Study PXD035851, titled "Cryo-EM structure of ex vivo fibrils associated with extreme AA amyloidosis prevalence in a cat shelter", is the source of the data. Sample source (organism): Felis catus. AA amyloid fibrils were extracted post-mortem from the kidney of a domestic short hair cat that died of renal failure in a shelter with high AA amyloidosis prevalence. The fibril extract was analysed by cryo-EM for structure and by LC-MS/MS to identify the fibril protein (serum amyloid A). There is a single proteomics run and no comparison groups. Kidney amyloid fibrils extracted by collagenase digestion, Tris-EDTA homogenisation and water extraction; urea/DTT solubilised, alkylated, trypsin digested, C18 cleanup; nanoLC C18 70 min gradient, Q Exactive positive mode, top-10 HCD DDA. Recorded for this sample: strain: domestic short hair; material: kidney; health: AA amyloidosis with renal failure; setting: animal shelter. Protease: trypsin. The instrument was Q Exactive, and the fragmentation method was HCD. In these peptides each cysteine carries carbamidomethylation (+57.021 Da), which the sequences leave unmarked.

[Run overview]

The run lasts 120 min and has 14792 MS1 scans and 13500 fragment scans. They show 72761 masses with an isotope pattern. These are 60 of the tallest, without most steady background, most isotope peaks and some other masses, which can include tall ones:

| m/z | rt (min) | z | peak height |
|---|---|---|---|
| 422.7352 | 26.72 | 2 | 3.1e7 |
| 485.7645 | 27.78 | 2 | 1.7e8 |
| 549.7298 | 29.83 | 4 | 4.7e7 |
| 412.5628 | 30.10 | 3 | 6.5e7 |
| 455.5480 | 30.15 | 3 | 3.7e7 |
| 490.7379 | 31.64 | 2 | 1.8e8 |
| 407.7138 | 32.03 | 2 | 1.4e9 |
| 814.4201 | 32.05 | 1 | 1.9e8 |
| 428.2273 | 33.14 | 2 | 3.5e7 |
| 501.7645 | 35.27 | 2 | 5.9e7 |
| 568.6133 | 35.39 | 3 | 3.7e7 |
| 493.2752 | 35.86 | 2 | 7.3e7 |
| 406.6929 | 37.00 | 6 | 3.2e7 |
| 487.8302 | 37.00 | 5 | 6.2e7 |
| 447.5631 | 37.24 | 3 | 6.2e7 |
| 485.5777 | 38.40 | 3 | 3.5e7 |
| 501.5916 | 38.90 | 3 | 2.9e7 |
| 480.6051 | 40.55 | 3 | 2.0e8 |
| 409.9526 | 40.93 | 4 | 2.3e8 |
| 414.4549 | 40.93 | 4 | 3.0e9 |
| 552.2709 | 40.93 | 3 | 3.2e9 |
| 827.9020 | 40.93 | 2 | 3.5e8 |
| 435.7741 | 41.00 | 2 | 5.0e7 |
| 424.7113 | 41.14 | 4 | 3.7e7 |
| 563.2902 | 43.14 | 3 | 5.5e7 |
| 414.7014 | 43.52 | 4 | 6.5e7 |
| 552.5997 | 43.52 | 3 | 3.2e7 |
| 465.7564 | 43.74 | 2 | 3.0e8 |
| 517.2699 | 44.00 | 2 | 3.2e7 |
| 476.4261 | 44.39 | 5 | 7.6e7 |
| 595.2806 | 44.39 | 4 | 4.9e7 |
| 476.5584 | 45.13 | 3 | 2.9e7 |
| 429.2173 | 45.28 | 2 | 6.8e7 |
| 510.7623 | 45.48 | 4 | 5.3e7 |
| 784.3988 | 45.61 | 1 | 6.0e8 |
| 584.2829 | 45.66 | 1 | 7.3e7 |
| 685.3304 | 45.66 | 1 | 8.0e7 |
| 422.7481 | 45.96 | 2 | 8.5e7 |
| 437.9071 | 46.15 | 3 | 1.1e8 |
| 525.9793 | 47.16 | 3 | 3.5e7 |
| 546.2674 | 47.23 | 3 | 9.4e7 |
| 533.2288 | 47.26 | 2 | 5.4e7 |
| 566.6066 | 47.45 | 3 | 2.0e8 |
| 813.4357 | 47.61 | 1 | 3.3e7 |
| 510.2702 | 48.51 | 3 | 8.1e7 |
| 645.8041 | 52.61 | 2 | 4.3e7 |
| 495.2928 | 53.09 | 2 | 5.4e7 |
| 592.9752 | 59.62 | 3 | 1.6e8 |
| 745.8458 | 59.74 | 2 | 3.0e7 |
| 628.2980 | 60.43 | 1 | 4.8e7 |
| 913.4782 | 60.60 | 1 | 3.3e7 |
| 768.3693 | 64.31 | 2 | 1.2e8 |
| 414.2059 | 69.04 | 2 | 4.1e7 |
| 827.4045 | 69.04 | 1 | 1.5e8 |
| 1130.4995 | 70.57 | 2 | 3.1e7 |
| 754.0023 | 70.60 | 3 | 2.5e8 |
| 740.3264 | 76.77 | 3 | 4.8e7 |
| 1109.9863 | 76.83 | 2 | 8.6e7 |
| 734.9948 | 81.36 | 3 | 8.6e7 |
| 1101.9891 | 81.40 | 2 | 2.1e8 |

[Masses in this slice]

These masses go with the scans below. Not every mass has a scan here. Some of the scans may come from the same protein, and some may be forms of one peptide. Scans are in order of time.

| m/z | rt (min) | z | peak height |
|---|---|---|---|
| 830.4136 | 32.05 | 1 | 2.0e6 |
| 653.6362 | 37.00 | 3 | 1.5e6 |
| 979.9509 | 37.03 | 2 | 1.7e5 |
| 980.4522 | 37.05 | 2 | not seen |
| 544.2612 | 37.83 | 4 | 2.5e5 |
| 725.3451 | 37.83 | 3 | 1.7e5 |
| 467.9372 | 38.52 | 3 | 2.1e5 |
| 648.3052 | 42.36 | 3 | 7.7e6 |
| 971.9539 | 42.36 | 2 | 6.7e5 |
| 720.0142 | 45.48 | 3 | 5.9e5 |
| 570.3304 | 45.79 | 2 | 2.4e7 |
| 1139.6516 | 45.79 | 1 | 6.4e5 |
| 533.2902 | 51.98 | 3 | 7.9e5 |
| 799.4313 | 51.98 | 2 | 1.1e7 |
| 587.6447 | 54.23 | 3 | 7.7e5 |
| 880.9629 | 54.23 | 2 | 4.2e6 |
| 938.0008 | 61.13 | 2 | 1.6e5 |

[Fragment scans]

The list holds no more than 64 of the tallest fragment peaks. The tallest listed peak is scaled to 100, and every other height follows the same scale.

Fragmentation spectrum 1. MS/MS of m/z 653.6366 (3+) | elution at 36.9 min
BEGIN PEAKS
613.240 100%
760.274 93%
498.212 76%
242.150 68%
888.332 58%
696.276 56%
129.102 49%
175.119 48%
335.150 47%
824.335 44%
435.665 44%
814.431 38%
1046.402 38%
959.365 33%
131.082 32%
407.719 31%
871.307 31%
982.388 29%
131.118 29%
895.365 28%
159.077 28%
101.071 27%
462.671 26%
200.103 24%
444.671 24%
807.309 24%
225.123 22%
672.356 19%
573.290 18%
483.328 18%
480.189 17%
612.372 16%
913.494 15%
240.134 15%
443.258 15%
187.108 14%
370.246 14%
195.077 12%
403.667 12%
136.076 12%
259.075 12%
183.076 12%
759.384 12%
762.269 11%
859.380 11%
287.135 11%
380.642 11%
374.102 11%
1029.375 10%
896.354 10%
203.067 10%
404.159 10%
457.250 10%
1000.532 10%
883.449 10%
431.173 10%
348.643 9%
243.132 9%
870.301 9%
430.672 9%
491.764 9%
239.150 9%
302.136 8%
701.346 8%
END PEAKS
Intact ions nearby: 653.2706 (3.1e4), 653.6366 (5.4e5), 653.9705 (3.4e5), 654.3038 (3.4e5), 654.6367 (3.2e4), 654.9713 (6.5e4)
Ranking:
  IQKLESDVSAQM[Oxidation]DYCR - high
From: Fibrinogen beta chain (FGB, A0ABI7Z0Z5)
Peak assignments:
613.240 → y4
760.274 → y5
498.212 → y3
242.150 → b2
888.332 → y6
696.276 → y5-CH4SO
175.119 → y1
335.150 → y2
824.335 → y6-CH4SO
435.665 → y6-H2O^2
814.431 → b7
1046.402 → y8
959.365 → y7
131.082 → internal SA-CO
407.719 → b7^2
871.307 → y6-NH3
159.077 → internal SA
101.071 → immonium Q
200.103 → internal AQ
444.671 → y6^2
225.123 → b2-NH3
483.328 → b4
480.189 → y7^2
612.372 → b5
913.494 → b8
187.108 → internal VS
370.246 → b3
136.076 → immonium Y
859.380 → y14^2
287.135 → internal SAQ
380.642 → y5^2
1029.375 → y8-NH3
203.067 → internal SD
457.250 → b8^2
1000.532 → b9
348.643 → y5-CH4SO^2
243.132 → internal LE
491.764 → b9-H2O^2
302.136 → internal SDV

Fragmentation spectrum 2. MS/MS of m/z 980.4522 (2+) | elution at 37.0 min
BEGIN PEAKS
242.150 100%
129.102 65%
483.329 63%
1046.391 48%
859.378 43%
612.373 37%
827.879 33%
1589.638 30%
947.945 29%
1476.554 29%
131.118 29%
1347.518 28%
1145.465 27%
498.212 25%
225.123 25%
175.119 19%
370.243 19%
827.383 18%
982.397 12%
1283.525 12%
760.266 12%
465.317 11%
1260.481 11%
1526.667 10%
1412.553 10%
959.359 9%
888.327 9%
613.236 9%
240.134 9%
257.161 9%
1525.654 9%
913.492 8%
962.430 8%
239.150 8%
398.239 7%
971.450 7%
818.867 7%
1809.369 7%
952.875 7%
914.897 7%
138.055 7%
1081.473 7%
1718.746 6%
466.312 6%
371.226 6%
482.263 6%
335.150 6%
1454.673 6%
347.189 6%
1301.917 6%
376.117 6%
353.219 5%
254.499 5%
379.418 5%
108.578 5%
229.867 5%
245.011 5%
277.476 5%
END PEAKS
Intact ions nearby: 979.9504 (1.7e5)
Ranking:
  IQKLESDVSAQM[Oxidation]DYCR picked at isotope +1 - high
From: Fibrinogen beta chain (FGB, A0ABI7Z0Z5)
Peak assignments:
242.150 → b2
483.329 → b4
1046.391 → y8
859.378 → y14^2
612.373 → b5
1589.638 → y13
947.945 → precursor-CH4SO^2
1476.554 → y12
1347.518 → y11
1145.465 → y9
498.212 → y3
225.123 → b2-NH3
175.119 → y1
370.243 → b3
982.397 → y8-CH4SO
1283.525 → y11-CH4SO
760.266 → y5
465.317 → b4-H2O
1260.481 → y10
1526.667 → y13-CH4SO iso1
959.359 → y7
888.327 → y6
613.236 → y4
257.161 → internal QK
1525.654 → y13-CH4SO
913.492 → b8
971.450 → precursor-NH3^2
914.897 → y15-NH3^2
1081.473 → y9-CH4SO
371.226 → internal KLE
335.150 → y2
353.219 → b3-NH3

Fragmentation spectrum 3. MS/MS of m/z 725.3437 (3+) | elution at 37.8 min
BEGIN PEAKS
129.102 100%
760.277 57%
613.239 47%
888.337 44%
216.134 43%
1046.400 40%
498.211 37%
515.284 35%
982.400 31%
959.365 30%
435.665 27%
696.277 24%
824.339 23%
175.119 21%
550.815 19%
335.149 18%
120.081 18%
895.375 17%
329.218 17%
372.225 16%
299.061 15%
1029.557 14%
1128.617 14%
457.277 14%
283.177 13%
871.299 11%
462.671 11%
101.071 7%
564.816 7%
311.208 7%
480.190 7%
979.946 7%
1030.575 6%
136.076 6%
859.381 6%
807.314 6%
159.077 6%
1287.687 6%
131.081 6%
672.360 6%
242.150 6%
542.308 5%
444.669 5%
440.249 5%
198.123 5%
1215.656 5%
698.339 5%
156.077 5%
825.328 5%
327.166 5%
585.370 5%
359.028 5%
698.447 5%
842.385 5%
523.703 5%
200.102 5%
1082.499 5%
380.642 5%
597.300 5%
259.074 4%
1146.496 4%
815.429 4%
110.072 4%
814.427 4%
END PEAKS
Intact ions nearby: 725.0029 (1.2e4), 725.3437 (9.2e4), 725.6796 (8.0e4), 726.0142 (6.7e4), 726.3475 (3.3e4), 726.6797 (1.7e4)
Compared with scan 1, this peptide measures about 215.12 Da heavier. Shared peaks include that scan's y5, y5^2, y6, y6^2, y7, y7^2, y8 and y14^2. Moved by the same mass, divided by the ion's charge: that scan's b2 to 457.277 (b4 here), b3 to 585.370 (b5 here), b4 to 698.447 (b6 here), b7 to 1029.557 (b9 here), b7^2 to 515.284 (b9^2 here).
Ranking:
  SKIQKLESDVSAQM[Oxidation]DYCR - high
From: Fibrinogen beta chain (FGB, A0ABI7Z0Z5)
Peak assignments:
760.277 → y5
613.239 → y4
888.337 → y6
216.134 → b2
1046.400 → y8
498.211 → y3
515.284 → b9^2
982.400 → y8-CH4SO
959.365 → y7
435.665 → y6-H2O^2
696.277 → y5-CH4SO
824.339 → y6-CH4SO
175.119 → y1
335.149 → y2
895.375 → y7-CH4SO
329.218 → b3
1029.557 → b9
1128.617 → b10
457.277 → b4
871.299 → y6-NH3
101.071 → immonium Q
564.816 → b10^2
311.208 → b3-H2O
480.190 → y7^2
979.946 → y16^2
136.076 → immonium Y
859.381 → y14^2
159.077 → internal SA
131.081 → internal SA-CO
242.150 → internal IQ
444.669 → y6^2
440.249 → b4-NH3
198.123 → b2-H2O
1215.656 → b11
585.370 → b5
698.447 → b6
523.703 → y8^2
200.102 → internal AQ
380.642 → y5^2

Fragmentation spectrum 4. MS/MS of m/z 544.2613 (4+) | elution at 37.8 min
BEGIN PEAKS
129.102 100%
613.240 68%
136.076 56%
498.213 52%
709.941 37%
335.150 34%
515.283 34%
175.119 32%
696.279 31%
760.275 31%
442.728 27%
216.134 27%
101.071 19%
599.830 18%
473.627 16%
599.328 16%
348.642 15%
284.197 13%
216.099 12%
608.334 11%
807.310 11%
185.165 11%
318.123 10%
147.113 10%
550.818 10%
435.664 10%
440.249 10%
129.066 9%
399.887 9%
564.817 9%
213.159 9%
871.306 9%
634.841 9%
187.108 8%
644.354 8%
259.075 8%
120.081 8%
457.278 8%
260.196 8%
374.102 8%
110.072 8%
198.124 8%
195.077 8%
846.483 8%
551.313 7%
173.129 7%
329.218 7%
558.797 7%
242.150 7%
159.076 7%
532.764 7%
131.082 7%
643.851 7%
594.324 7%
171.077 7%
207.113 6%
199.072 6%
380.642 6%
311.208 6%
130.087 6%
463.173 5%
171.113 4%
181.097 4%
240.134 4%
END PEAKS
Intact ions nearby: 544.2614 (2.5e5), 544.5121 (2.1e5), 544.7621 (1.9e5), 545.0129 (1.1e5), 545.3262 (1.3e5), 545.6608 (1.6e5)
Same neutral mass as scan 3, at another charge and at about the same time. The peaks in common include that scan's b9^2, b10^2, y1, y2, y3, y4, y5 and y5^2.
Ranking:
  SKIQKLESDVSAQM[Oxidation]DYCR - high
From: Fibrinogen beta chain (FGB, A0ABI7Z0Z5)
Peak assignments:
613.240 → y4
136.076 → immonium Y
498.213 → y3
335.150 → y2
515.283 → b9^2
175.119 → y1
696.279 → y5-CH4SO
760.275 → y5
216.134 → b2
101.071 → immonium Q
599.830 → b11-H2O^2 iso1
599.328 → b11-H2O^2
348.642 → y5-CH4SO^2
608.334 → b11^2
318.123 → y2-NH3
435.664 → y6-H2O^2
440.249 → b4-NH3
564.817 → b10^2
871.306 → y6-NH3
634.841 → b12-H2O^2
187.108 → internal VS
644.354 → b12^2 iso1
457.278 → b4
198.124 → b2-H2O
329.218 → b3
242.150 → internal IQ
159.076 → internal SA
131.082 → internal SA-CO
643.851 → b12^2
380.642 → y5^2
311.208 → b3-H2O

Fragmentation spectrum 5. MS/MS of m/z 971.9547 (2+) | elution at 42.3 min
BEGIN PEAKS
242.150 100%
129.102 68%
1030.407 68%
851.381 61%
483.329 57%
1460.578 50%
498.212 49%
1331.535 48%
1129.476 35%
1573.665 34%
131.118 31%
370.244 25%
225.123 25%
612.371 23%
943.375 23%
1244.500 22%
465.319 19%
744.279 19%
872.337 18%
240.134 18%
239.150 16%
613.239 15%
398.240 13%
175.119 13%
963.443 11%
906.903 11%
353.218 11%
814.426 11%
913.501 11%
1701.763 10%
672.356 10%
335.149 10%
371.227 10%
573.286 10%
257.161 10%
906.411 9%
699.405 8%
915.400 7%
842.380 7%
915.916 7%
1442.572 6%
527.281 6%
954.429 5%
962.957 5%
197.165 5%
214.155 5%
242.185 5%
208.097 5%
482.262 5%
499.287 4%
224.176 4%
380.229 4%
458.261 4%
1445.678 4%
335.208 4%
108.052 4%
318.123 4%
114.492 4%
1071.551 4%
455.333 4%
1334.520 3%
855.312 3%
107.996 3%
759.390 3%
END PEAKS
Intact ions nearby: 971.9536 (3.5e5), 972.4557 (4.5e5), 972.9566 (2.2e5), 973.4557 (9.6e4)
Compared with scan 1, this peptide measures about 15.99 Da lighter. Shared peaks include scan 1's b4, b5, b7, b8, y1, y2, y3 and y4. Moved by the same mass, divided by the ion's charge: that scan's y5 to 744.279, y6 to 872.337, y7 to 943.375, y8 to 1030.407, y14^2 to 851.381.
Ranking:
  IQKLESDVSAQMDYCR - high
From: Fibrinogen beta chain (FGB, A0ABI7Z0Z5)
Peak assignments:
242.150 → b2
1030.407 → y8
851.381 → y14^2
483.329 → b4
1460.578 → y12
498.212 → y3
1331.535 → y11
1129.476 → y9
1573.665 → y13
370.244 → b3
225.123 → b2-NH3
612.371 → b5
943.375 → y7
1244.500 → y10
465.319 → b4-H2O
744.279 → y5
872.337 → y6
613.239 → y4
175.119 → y1
963.443 → precursor-NH3^2
906.903 → y15-NH3^2
353.218 → b3-NH3
814.426 → b7
913.501 → b8
1701.763 → y14
335.149 → y2
371.227 → internal KLE
257.161 → internal QK
906.411 → y15-H2O^2
699.405 → b6
842.380 → y14-H2O^2
1442.572 → y12-H2O
527.281 → b10-H2O^2
214.155 → a2
242.185 → internal KL
499.287 → internal QKLE
458.261 → internal KLES
318.123 → y2-NH3
455.333 → a4
855.312 → y6-NH3

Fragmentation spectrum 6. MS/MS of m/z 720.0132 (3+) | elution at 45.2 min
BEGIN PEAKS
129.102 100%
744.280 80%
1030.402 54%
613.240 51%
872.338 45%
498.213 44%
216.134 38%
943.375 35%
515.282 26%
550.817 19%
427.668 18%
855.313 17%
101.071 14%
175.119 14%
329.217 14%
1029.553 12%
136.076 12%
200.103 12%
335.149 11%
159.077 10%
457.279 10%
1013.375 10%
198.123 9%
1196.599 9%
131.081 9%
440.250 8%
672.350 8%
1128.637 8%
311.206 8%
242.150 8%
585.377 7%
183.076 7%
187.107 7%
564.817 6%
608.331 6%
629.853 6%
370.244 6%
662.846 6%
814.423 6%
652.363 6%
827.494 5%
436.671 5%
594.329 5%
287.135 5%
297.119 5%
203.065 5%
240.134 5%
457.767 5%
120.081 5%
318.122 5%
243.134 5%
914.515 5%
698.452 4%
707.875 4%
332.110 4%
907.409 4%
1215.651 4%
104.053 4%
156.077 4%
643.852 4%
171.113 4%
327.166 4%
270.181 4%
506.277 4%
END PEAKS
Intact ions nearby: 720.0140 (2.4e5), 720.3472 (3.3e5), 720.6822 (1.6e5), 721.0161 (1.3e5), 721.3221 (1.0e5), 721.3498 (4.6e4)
Compared with scan 3, this peptide measures about 15.99 Da lighter. Recurring here: scan 3's b9^2, b10, b10^2, b11, y1, y2, y3 and y4. Shifted by that mass, divided by the ion's charge: that scan's y5 to 744.280, y6 to 872.338, y6^2 to 436.671, y7 to 943.375, y8 to 1030.402.
Ranking:
  SKIQKLESDVSAQMDYCR - high
From: Fibrinogen beta chain (FGB, A0ABI7Z0Z5)
Peak assignments:
744.280 → y5
1030.402 → y8
613.240 → y4
872.338 → y6
498.213 → y3
216.134 → b2
943.375 → y7
515.282 → b9^2
427.668 → y6-H2O^2
855.313 → y6-NH3
101.071 → immonium Q
175.119 → y1
329.217 → b3
1029.553 → b9
136.076 → immonium Y
200.103 → internal AQ
335.149 → y2
159.077 → internal SA
457.279 → b4
1013.375 → y8-NH3
198.123 → b2-H2O
131.081 → internal SA-CO
440.250 → b4-NH3
1128.637 → b10
311.206 → b3-H2O
242.150 → internal IQ
585.377 → b5
187.107 → internal VS
564.817 → b10^2
608.331 → b11^2
370.244 → internal KIQ
827.494 → b7
436.671 → y6^2
287.135 → internal SAQ
203.065 → internal SD
457.767 → b8^2
318.122 → y2-NH3
243.134 → internal LE
914.515 → b8
698.452 → b6
707.875 → b13^2
332.110 → internal ESD
1215.651 → b11
104.053 → immonium M
643.852 → b12^2
506.277 → b9-H2O^2

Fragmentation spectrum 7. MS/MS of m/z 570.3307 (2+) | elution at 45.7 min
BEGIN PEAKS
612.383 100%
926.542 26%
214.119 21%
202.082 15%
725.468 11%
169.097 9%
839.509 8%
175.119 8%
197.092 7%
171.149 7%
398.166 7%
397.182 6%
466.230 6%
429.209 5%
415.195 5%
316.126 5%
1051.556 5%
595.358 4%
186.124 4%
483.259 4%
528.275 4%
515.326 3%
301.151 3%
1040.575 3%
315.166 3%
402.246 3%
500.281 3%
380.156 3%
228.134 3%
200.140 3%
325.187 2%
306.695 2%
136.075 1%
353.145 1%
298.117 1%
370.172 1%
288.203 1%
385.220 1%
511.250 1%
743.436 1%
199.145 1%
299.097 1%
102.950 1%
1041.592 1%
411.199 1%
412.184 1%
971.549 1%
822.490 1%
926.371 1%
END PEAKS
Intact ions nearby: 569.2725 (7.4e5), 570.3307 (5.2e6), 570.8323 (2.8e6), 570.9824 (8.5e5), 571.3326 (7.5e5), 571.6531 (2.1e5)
Ranking:
  VNSNIPINLR - high
From: Fibrinogen beta chain (FGB, A0ABI7Z0Z5)
Peak assignments:
612.383 → y5
926.542 → y8
214.119 → b2
202.082 → internal NS
725.468 → y6
839.509 → y7
175.119 → y1
197.092 → b2-NH3
398.166 → b4-NH3
397.182 → b4-H2O
429.209 → internal NSNI
415.195 → b4
316.126 → internal NSN
595.358 → y5-NH3
186.124 → a2
528.275 → b5
515.326 → y4
301.151 → b3
1040.575 → y9
315.166 → internal SNI
402.246 → y3
500.281 → a5
228.134 → internal NI
200.140 → internal NI-CO
325.187 → internal NIP
306.695 → y5^2
288.203 → y2
385.220 → y3-NH3
511.250 → b5-NH3
822.490 → y7-NH3

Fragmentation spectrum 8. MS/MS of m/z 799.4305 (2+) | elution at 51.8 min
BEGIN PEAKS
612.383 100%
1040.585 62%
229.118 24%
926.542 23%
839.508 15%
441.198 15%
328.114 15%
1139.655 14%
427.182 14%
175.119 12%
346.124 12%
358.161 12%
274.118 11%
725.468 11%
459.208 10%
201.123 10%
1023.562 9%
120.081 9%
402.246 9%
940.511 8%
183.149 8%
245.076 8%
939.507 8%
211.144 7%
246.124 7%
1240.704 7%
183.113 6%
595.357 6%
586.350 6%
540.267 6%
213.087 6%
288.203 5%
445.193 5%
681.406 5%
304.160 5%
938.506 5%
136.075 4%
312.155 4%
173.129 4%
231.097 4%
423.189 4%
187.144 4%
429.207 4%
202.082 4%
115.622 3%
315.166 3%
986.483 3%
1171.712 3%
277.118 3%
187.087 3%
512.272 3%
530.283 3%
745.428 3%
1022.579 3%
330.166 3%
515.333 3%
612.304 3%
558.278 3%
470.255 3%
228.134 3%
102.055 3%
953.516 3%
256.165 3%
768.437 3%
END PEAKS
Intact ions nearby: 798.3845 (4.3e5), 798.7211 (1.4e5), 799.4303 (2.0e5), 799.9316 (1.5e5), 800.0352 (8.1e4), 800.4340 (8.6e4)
Relative to scan 7, the neutral mass is about 458.20 Da heavier. Recurring here: that scan's y2, y3, y4, y5, y6, y7, y8 and y9. Shifted by that mass: scan 7's b5 to 986.483 (b9 here).
Ranking:
  IDETVNSNIPINLR - high
From: Fibrinogen beta chain (FGB, A0ABI7Z0Z5)
Peak assignments:
612.383 → y5
1040.585 → y9
229.118 → b2
926.542 → y8
839.508 → y7
441.198 → b4-H2O
328.114 → internal DET-H2O
1139.655 → y10
175.119 → y1
346.124 → internal DET
358.161 → b3
725.468 → y6
459.208 → b4
201.123 → a2
1023.562 → y9-NH3
402.246 → y3
183.149 → internal IP-CO
245.076 → internal DE
211.144 → internal IP
1240.704 → y11
595.357 → y5-NH3
540.267 → b5-H2O
213.087 → internal ET-H2O
288.203 → y2
445.193 → internal DETV
231.097 → internal ET
429.207 → internal NSNI
202.082 → internal NS
315.166 → internal TVN
986.483 → b9
530.283 → a5
1022.579 → y9-H2O
330.166 → a3
515.333 → y4
558.278 → b5
228.134 → internal NI
102.055 → immonium E

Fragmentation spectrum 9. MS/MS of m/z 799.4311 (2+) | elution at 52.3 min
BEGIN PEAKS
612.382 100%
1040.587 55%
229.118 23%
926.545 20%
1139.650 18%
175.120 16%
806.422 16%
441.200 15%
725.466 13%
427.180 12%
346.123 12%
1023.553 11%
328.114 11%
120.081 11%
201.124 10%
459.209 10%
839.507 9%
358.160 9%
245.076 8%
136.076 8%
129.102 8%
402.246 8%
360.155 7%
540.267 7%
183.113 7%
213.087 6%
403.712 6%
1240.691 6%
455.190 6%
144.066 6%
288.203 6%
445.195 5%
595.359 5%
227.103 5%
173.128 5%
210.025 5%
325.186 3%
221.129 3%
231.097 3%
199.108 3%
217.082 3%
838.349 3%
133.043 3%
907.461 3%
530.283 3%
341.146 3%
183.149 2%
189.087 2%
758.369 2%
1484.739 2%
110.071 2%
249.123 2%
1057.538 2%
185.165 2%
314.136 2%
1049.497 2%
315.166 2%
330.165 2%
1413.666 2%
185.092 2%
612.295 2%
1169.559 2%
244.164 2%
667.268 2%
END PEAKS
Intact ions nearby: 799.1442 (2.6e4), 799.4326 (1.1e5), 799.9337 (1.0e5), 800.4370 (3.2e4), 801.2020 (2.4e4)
The same precursor as scan 8. Shared peaks include scan 8's y3, y5, y6, y7, y8, y9, y10 and y11.
Ranking:
  IDETVNSNIPINLR - high
From: Fibrinogen beta chain (FGB, A0ABI7Z0Z5)
Peak assignments:
612.382 → y5
1040.587 → y9
229.118 → b2
926.545 → y8
1139.650 → y10
175.120 → y1
441.200 → b4-H2O
725.466 → y6
346.123 → internal DET
1023.553 → y9-NH3
328.114 → internal DET-H2O
201.124 → a2
459.209 → b4
839.507 → y7
358.160 → b3
245.076 → internal DE
402.246 → y3
540.267 → b5-H2O
213.087 → internal ET-H2O
1240.691 → y11
288.203 → y2
445.195 → internal DETV
595.359 → y5-NH3
325.186 → internal NIP
231.097 → internal ET
217.082 → internal DE-CO
315.166 → internal TVN
330.165 → a3

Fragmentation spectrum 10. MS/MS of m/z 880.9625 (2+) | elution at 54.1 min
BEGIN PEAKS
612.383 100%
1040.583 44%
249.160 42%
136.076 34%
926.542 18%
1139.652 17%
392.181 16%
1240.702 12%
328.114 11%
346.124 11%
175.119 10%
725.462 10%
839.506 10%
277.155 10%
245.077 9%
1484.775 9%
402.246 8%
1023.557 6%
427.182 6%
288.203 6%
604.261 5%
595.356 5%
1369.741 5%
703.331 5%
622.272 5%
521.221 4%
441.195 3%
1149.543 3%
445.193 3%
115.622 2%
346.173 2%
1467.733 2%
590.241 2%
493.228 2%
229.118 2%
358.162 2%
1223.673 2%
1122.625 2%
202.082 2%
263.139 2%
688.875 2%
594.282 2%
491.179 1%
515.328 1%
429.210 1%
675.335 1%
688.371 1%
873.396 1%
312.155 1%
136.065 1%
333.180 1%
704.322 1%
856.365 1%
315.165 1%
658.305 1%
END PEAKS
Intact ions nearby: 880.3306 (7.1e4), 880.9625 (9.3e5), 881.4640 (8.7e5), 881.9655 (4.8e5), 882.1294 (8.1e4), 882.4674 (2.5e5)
Against scan 9, this peptide measures about 163.06 Da heavier. Recurring here: scan 9's y3, y5, y6, y7, y8, y9, y10 and y11. Moved by the same mass: that scan's b2 to 392.181 (b3 here), b3 to 521.221 (b4 here), b4 to 622.272 (b5 here).
Ranking:
  YIDETVNSNIPINLR - high
From: Fibrinogen beta chain (FGB, A0ABI7Z0Z5)
Peak assignments:
612.383 → y5
1040.583 → y9
249.160 → a2
136.076 → immonium Y
926.542 → y8
1139.652 → y10
392.181 → b3
1240.702 → y11
328.114 → internal DET-H2O
346.124 → internal DET
175.119 → y1
725.462 → y6
839.506 → y7
277.155 → b2
245.077 → internal DE
1484.775 → y13
402.246 → y3
1023.557 → y9-NH3
288.203 → y2
604.261 → b5-H2O
595.356 → y5-NH3
1369.741 → y12
703.331 → b6-H2O
622.272 → b5
521.221 → b4
1149.543 → b10
445.193 → internal DETV
1467.733 → y13-NH3
493.228 → a4
229.118 → internal ID
358.162 → internal IDE
1223.673 → y11-NH3
1122.625 → y10-NH3
202.082 → internal NS
515.328 → y4
429.210 → internal NSNI
315.165 → internal TVN

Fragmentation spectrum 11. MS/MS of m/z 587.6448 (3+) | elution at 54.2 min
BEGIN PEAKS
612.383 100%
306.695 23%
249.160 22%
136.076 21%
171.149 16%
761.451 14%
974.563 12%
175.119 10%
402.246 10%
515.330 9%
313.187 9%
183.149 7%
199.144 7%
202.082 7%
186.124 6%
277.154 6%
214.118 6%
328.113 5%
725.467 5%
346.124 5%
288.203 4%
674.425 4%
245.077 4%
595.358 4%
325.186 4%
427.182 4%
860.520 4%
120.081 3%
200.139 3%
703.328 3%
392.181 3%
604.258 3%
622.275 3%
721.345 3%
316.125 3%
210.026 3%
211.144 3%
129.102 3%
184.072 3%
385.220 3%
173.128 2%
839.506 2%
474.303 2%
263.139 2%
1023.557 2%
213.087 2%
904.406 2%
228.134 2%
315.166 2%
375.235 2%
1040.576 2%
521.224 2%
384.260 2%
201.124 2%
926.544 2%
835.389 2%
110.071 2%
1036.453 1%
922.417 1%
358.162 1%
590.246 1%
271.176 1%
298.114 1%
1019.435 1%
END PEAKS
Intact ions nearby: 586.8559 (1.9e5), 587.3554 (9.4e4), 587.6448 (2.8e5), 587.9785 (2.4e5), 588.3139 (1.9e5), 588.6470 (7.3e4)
The same neutral mass as scan 10, at another charge and at about the same time. Shared peaks include that scan's y2, y3, y4, y5, y6, y7, y8 and y9.
Ranking:
  YIDETVNSNIPINLR - high
From: Fibrinogen beta chain (FGB, A0ABI7Z0Z5)
Peak assignments:
612.383 → y5
306.695 → y5^2
249.160 → a2
136.076 → immonium Y
175.119 → y1
402.246 → y3
515.330 → y4
183.149 → internal IP-CO
202.082 → internal NS
186.124 → internal VN-CO
277.154 → b2
214.118 → internal VN
328.113 → internal DET-H2O
725.467 → y6
346.124 → internal DET
288.203 → y2
245.077 → internal DE
595.358 → y5-NH3
325.186 → internal NIP
200.139 → internal NI-CO
703.328 → b6-H2O
392.181 → b3
604.258 → b5-H2O
622.275 → b5
721.345 → b6
316.125 → internal NSN
211.144 → internal IP
184.072 → internal NS-H2O
385.220 → y3-NH3
173.128 → internal TV-CO
839.506 → y7
1023.557 → y9-NH3
904.406 → b8-H2O
228.134 → internal NI
315.166 → internal TVN
1040.576 → y9
521.224 → b4
201.124 → internal TV
926.544 → y8
835.389 → b7
1036.453 → b9
922.417 → b8
358.162 → internal IDE
271.176 → y2-NH3
298.114 → internal NSN-H2O
1019.435 → b9-NH3

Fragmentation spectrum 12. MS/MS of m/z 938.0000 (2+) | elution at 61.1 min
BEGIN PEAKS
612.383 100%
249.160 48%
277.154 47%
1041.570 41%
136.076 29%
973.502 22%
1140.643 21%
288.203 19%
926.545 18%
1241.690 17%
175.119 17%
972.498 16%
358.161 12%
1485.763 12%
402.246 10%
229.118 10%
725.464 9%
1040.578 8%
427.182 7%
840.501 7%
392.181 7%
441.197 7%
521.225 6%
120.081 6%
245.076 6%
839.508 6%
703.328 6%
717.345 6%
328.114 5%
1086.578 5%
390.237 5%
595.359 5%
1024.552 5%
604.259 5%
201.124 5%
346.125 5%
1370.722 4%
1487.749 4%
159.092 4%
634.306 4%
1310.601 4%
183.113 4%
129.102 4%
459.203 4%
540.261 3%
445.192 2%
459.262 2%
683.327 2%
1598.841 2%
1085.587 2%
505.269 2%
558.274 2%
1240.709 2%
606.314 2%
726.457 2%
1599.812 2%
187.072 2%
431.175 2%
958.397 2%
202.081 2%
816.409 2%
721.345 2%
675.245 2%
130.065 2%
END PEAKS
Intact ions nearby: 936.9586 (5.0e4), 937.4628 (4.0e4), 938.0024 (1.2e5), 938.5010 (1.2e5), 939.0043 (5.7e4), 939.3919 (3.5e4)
Compared with scan 11, this peptide measures about 114.07 Da heavier. Shared peaks include scan 11's y1, y2, y3, y5, y6, y7 and y8.
Ranking:
  LYIDETVN[Deamidated]SNIPINLR - high
From: Fibrinogen beta chain (FGB, A0ABI7Z0Z5)
Peak assignments:
612.383 → y5
249.160 → a2
277.154 → b2
1041.570 → y9
136.076 → immonium Y
1140.643 → y10
288.203 → y2
926.545 → y8
1241.690 → y11
175.119 → y1
358.161 → internal IDE
1485.763 → y13
402.246 → y3
229.118 → internal ID
725.464 → y6
392.181 → internal YID
521.225 → internal YIDE
245.076 → internal DE
839.508 → y7
717.345 → b6-H2O
328.114 → internal DET-H2O
390.237 → b3
595.359 → y5-NH3
1024.552 → y9-NH3
201.124 → internal TV
346.125 → internal DET
1370.722 → y12
634.306 → b5
183.113 → internal TV-H2O
445.192 → internal DETV
1598.841 → y14
505.269 → b4
606.314 → a5
202.081 → internal SN
816.409 → b7-H2O

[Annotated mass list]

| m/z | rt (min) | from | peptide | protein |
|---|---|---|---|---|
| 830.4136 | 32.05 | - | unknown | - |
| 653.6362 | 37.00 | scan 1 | IQKLESDVSAQM[Oxidation]DYCR | FGB |
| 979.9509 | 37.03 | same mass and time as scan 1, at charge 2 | IQKLESDVSAQM[Oxidation]DYCR | FGB |
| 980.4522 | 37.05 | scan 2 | IQKLESDVSAQM[Oxidation]DYCR picked at isotope +1 | FGB |
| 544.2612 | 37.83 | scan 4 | SKIQKLESDVSAQM[Oxidation]DYCR | FGB |
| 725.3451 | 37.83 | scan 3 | SKIQKLESDVSAQM[Oxidation]DYCR | FGB |
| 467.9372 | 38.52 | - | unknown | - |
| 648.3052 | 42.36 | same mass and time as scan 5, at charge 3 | IQKLESDVSAQMDYCR | FGB |
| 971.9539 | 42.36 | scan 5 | IQKLESDVSAQMDYCR | FGB |
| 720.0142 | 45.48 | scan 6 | SKIQKLESDVSAQMDYCR | FGB |
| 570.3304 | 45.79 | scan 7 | VNSNIPINLR | FGB |
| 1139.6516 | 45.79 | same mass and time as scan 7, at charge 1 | VNSNIPINLR | FGB |
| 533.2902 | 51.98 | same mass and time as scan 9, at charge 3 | IDETVNSNIPINLR | FGB |
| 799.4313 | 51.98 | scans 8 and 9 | IDETVNSNIPINLR | FGB |
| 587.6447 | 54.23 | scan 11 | YIDETVNSNIPINLR | FGB |
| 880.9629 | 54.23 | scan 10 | YIDETVNSNIPINLR | FGB |
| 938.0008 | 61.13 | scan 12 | LYIDETVN[Deamidated]SNIPINLR | FGB |

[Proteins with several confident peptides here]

- Scans 1, 2, 3, 4, 5, 6, 7, 8, 9, 10, 11 and 12: 6 peptides of Fibrinogen beta chain (FGB, A0ABI7Z0Z5). These scans cover residues 221-236 and 247-264 of its 531 residues.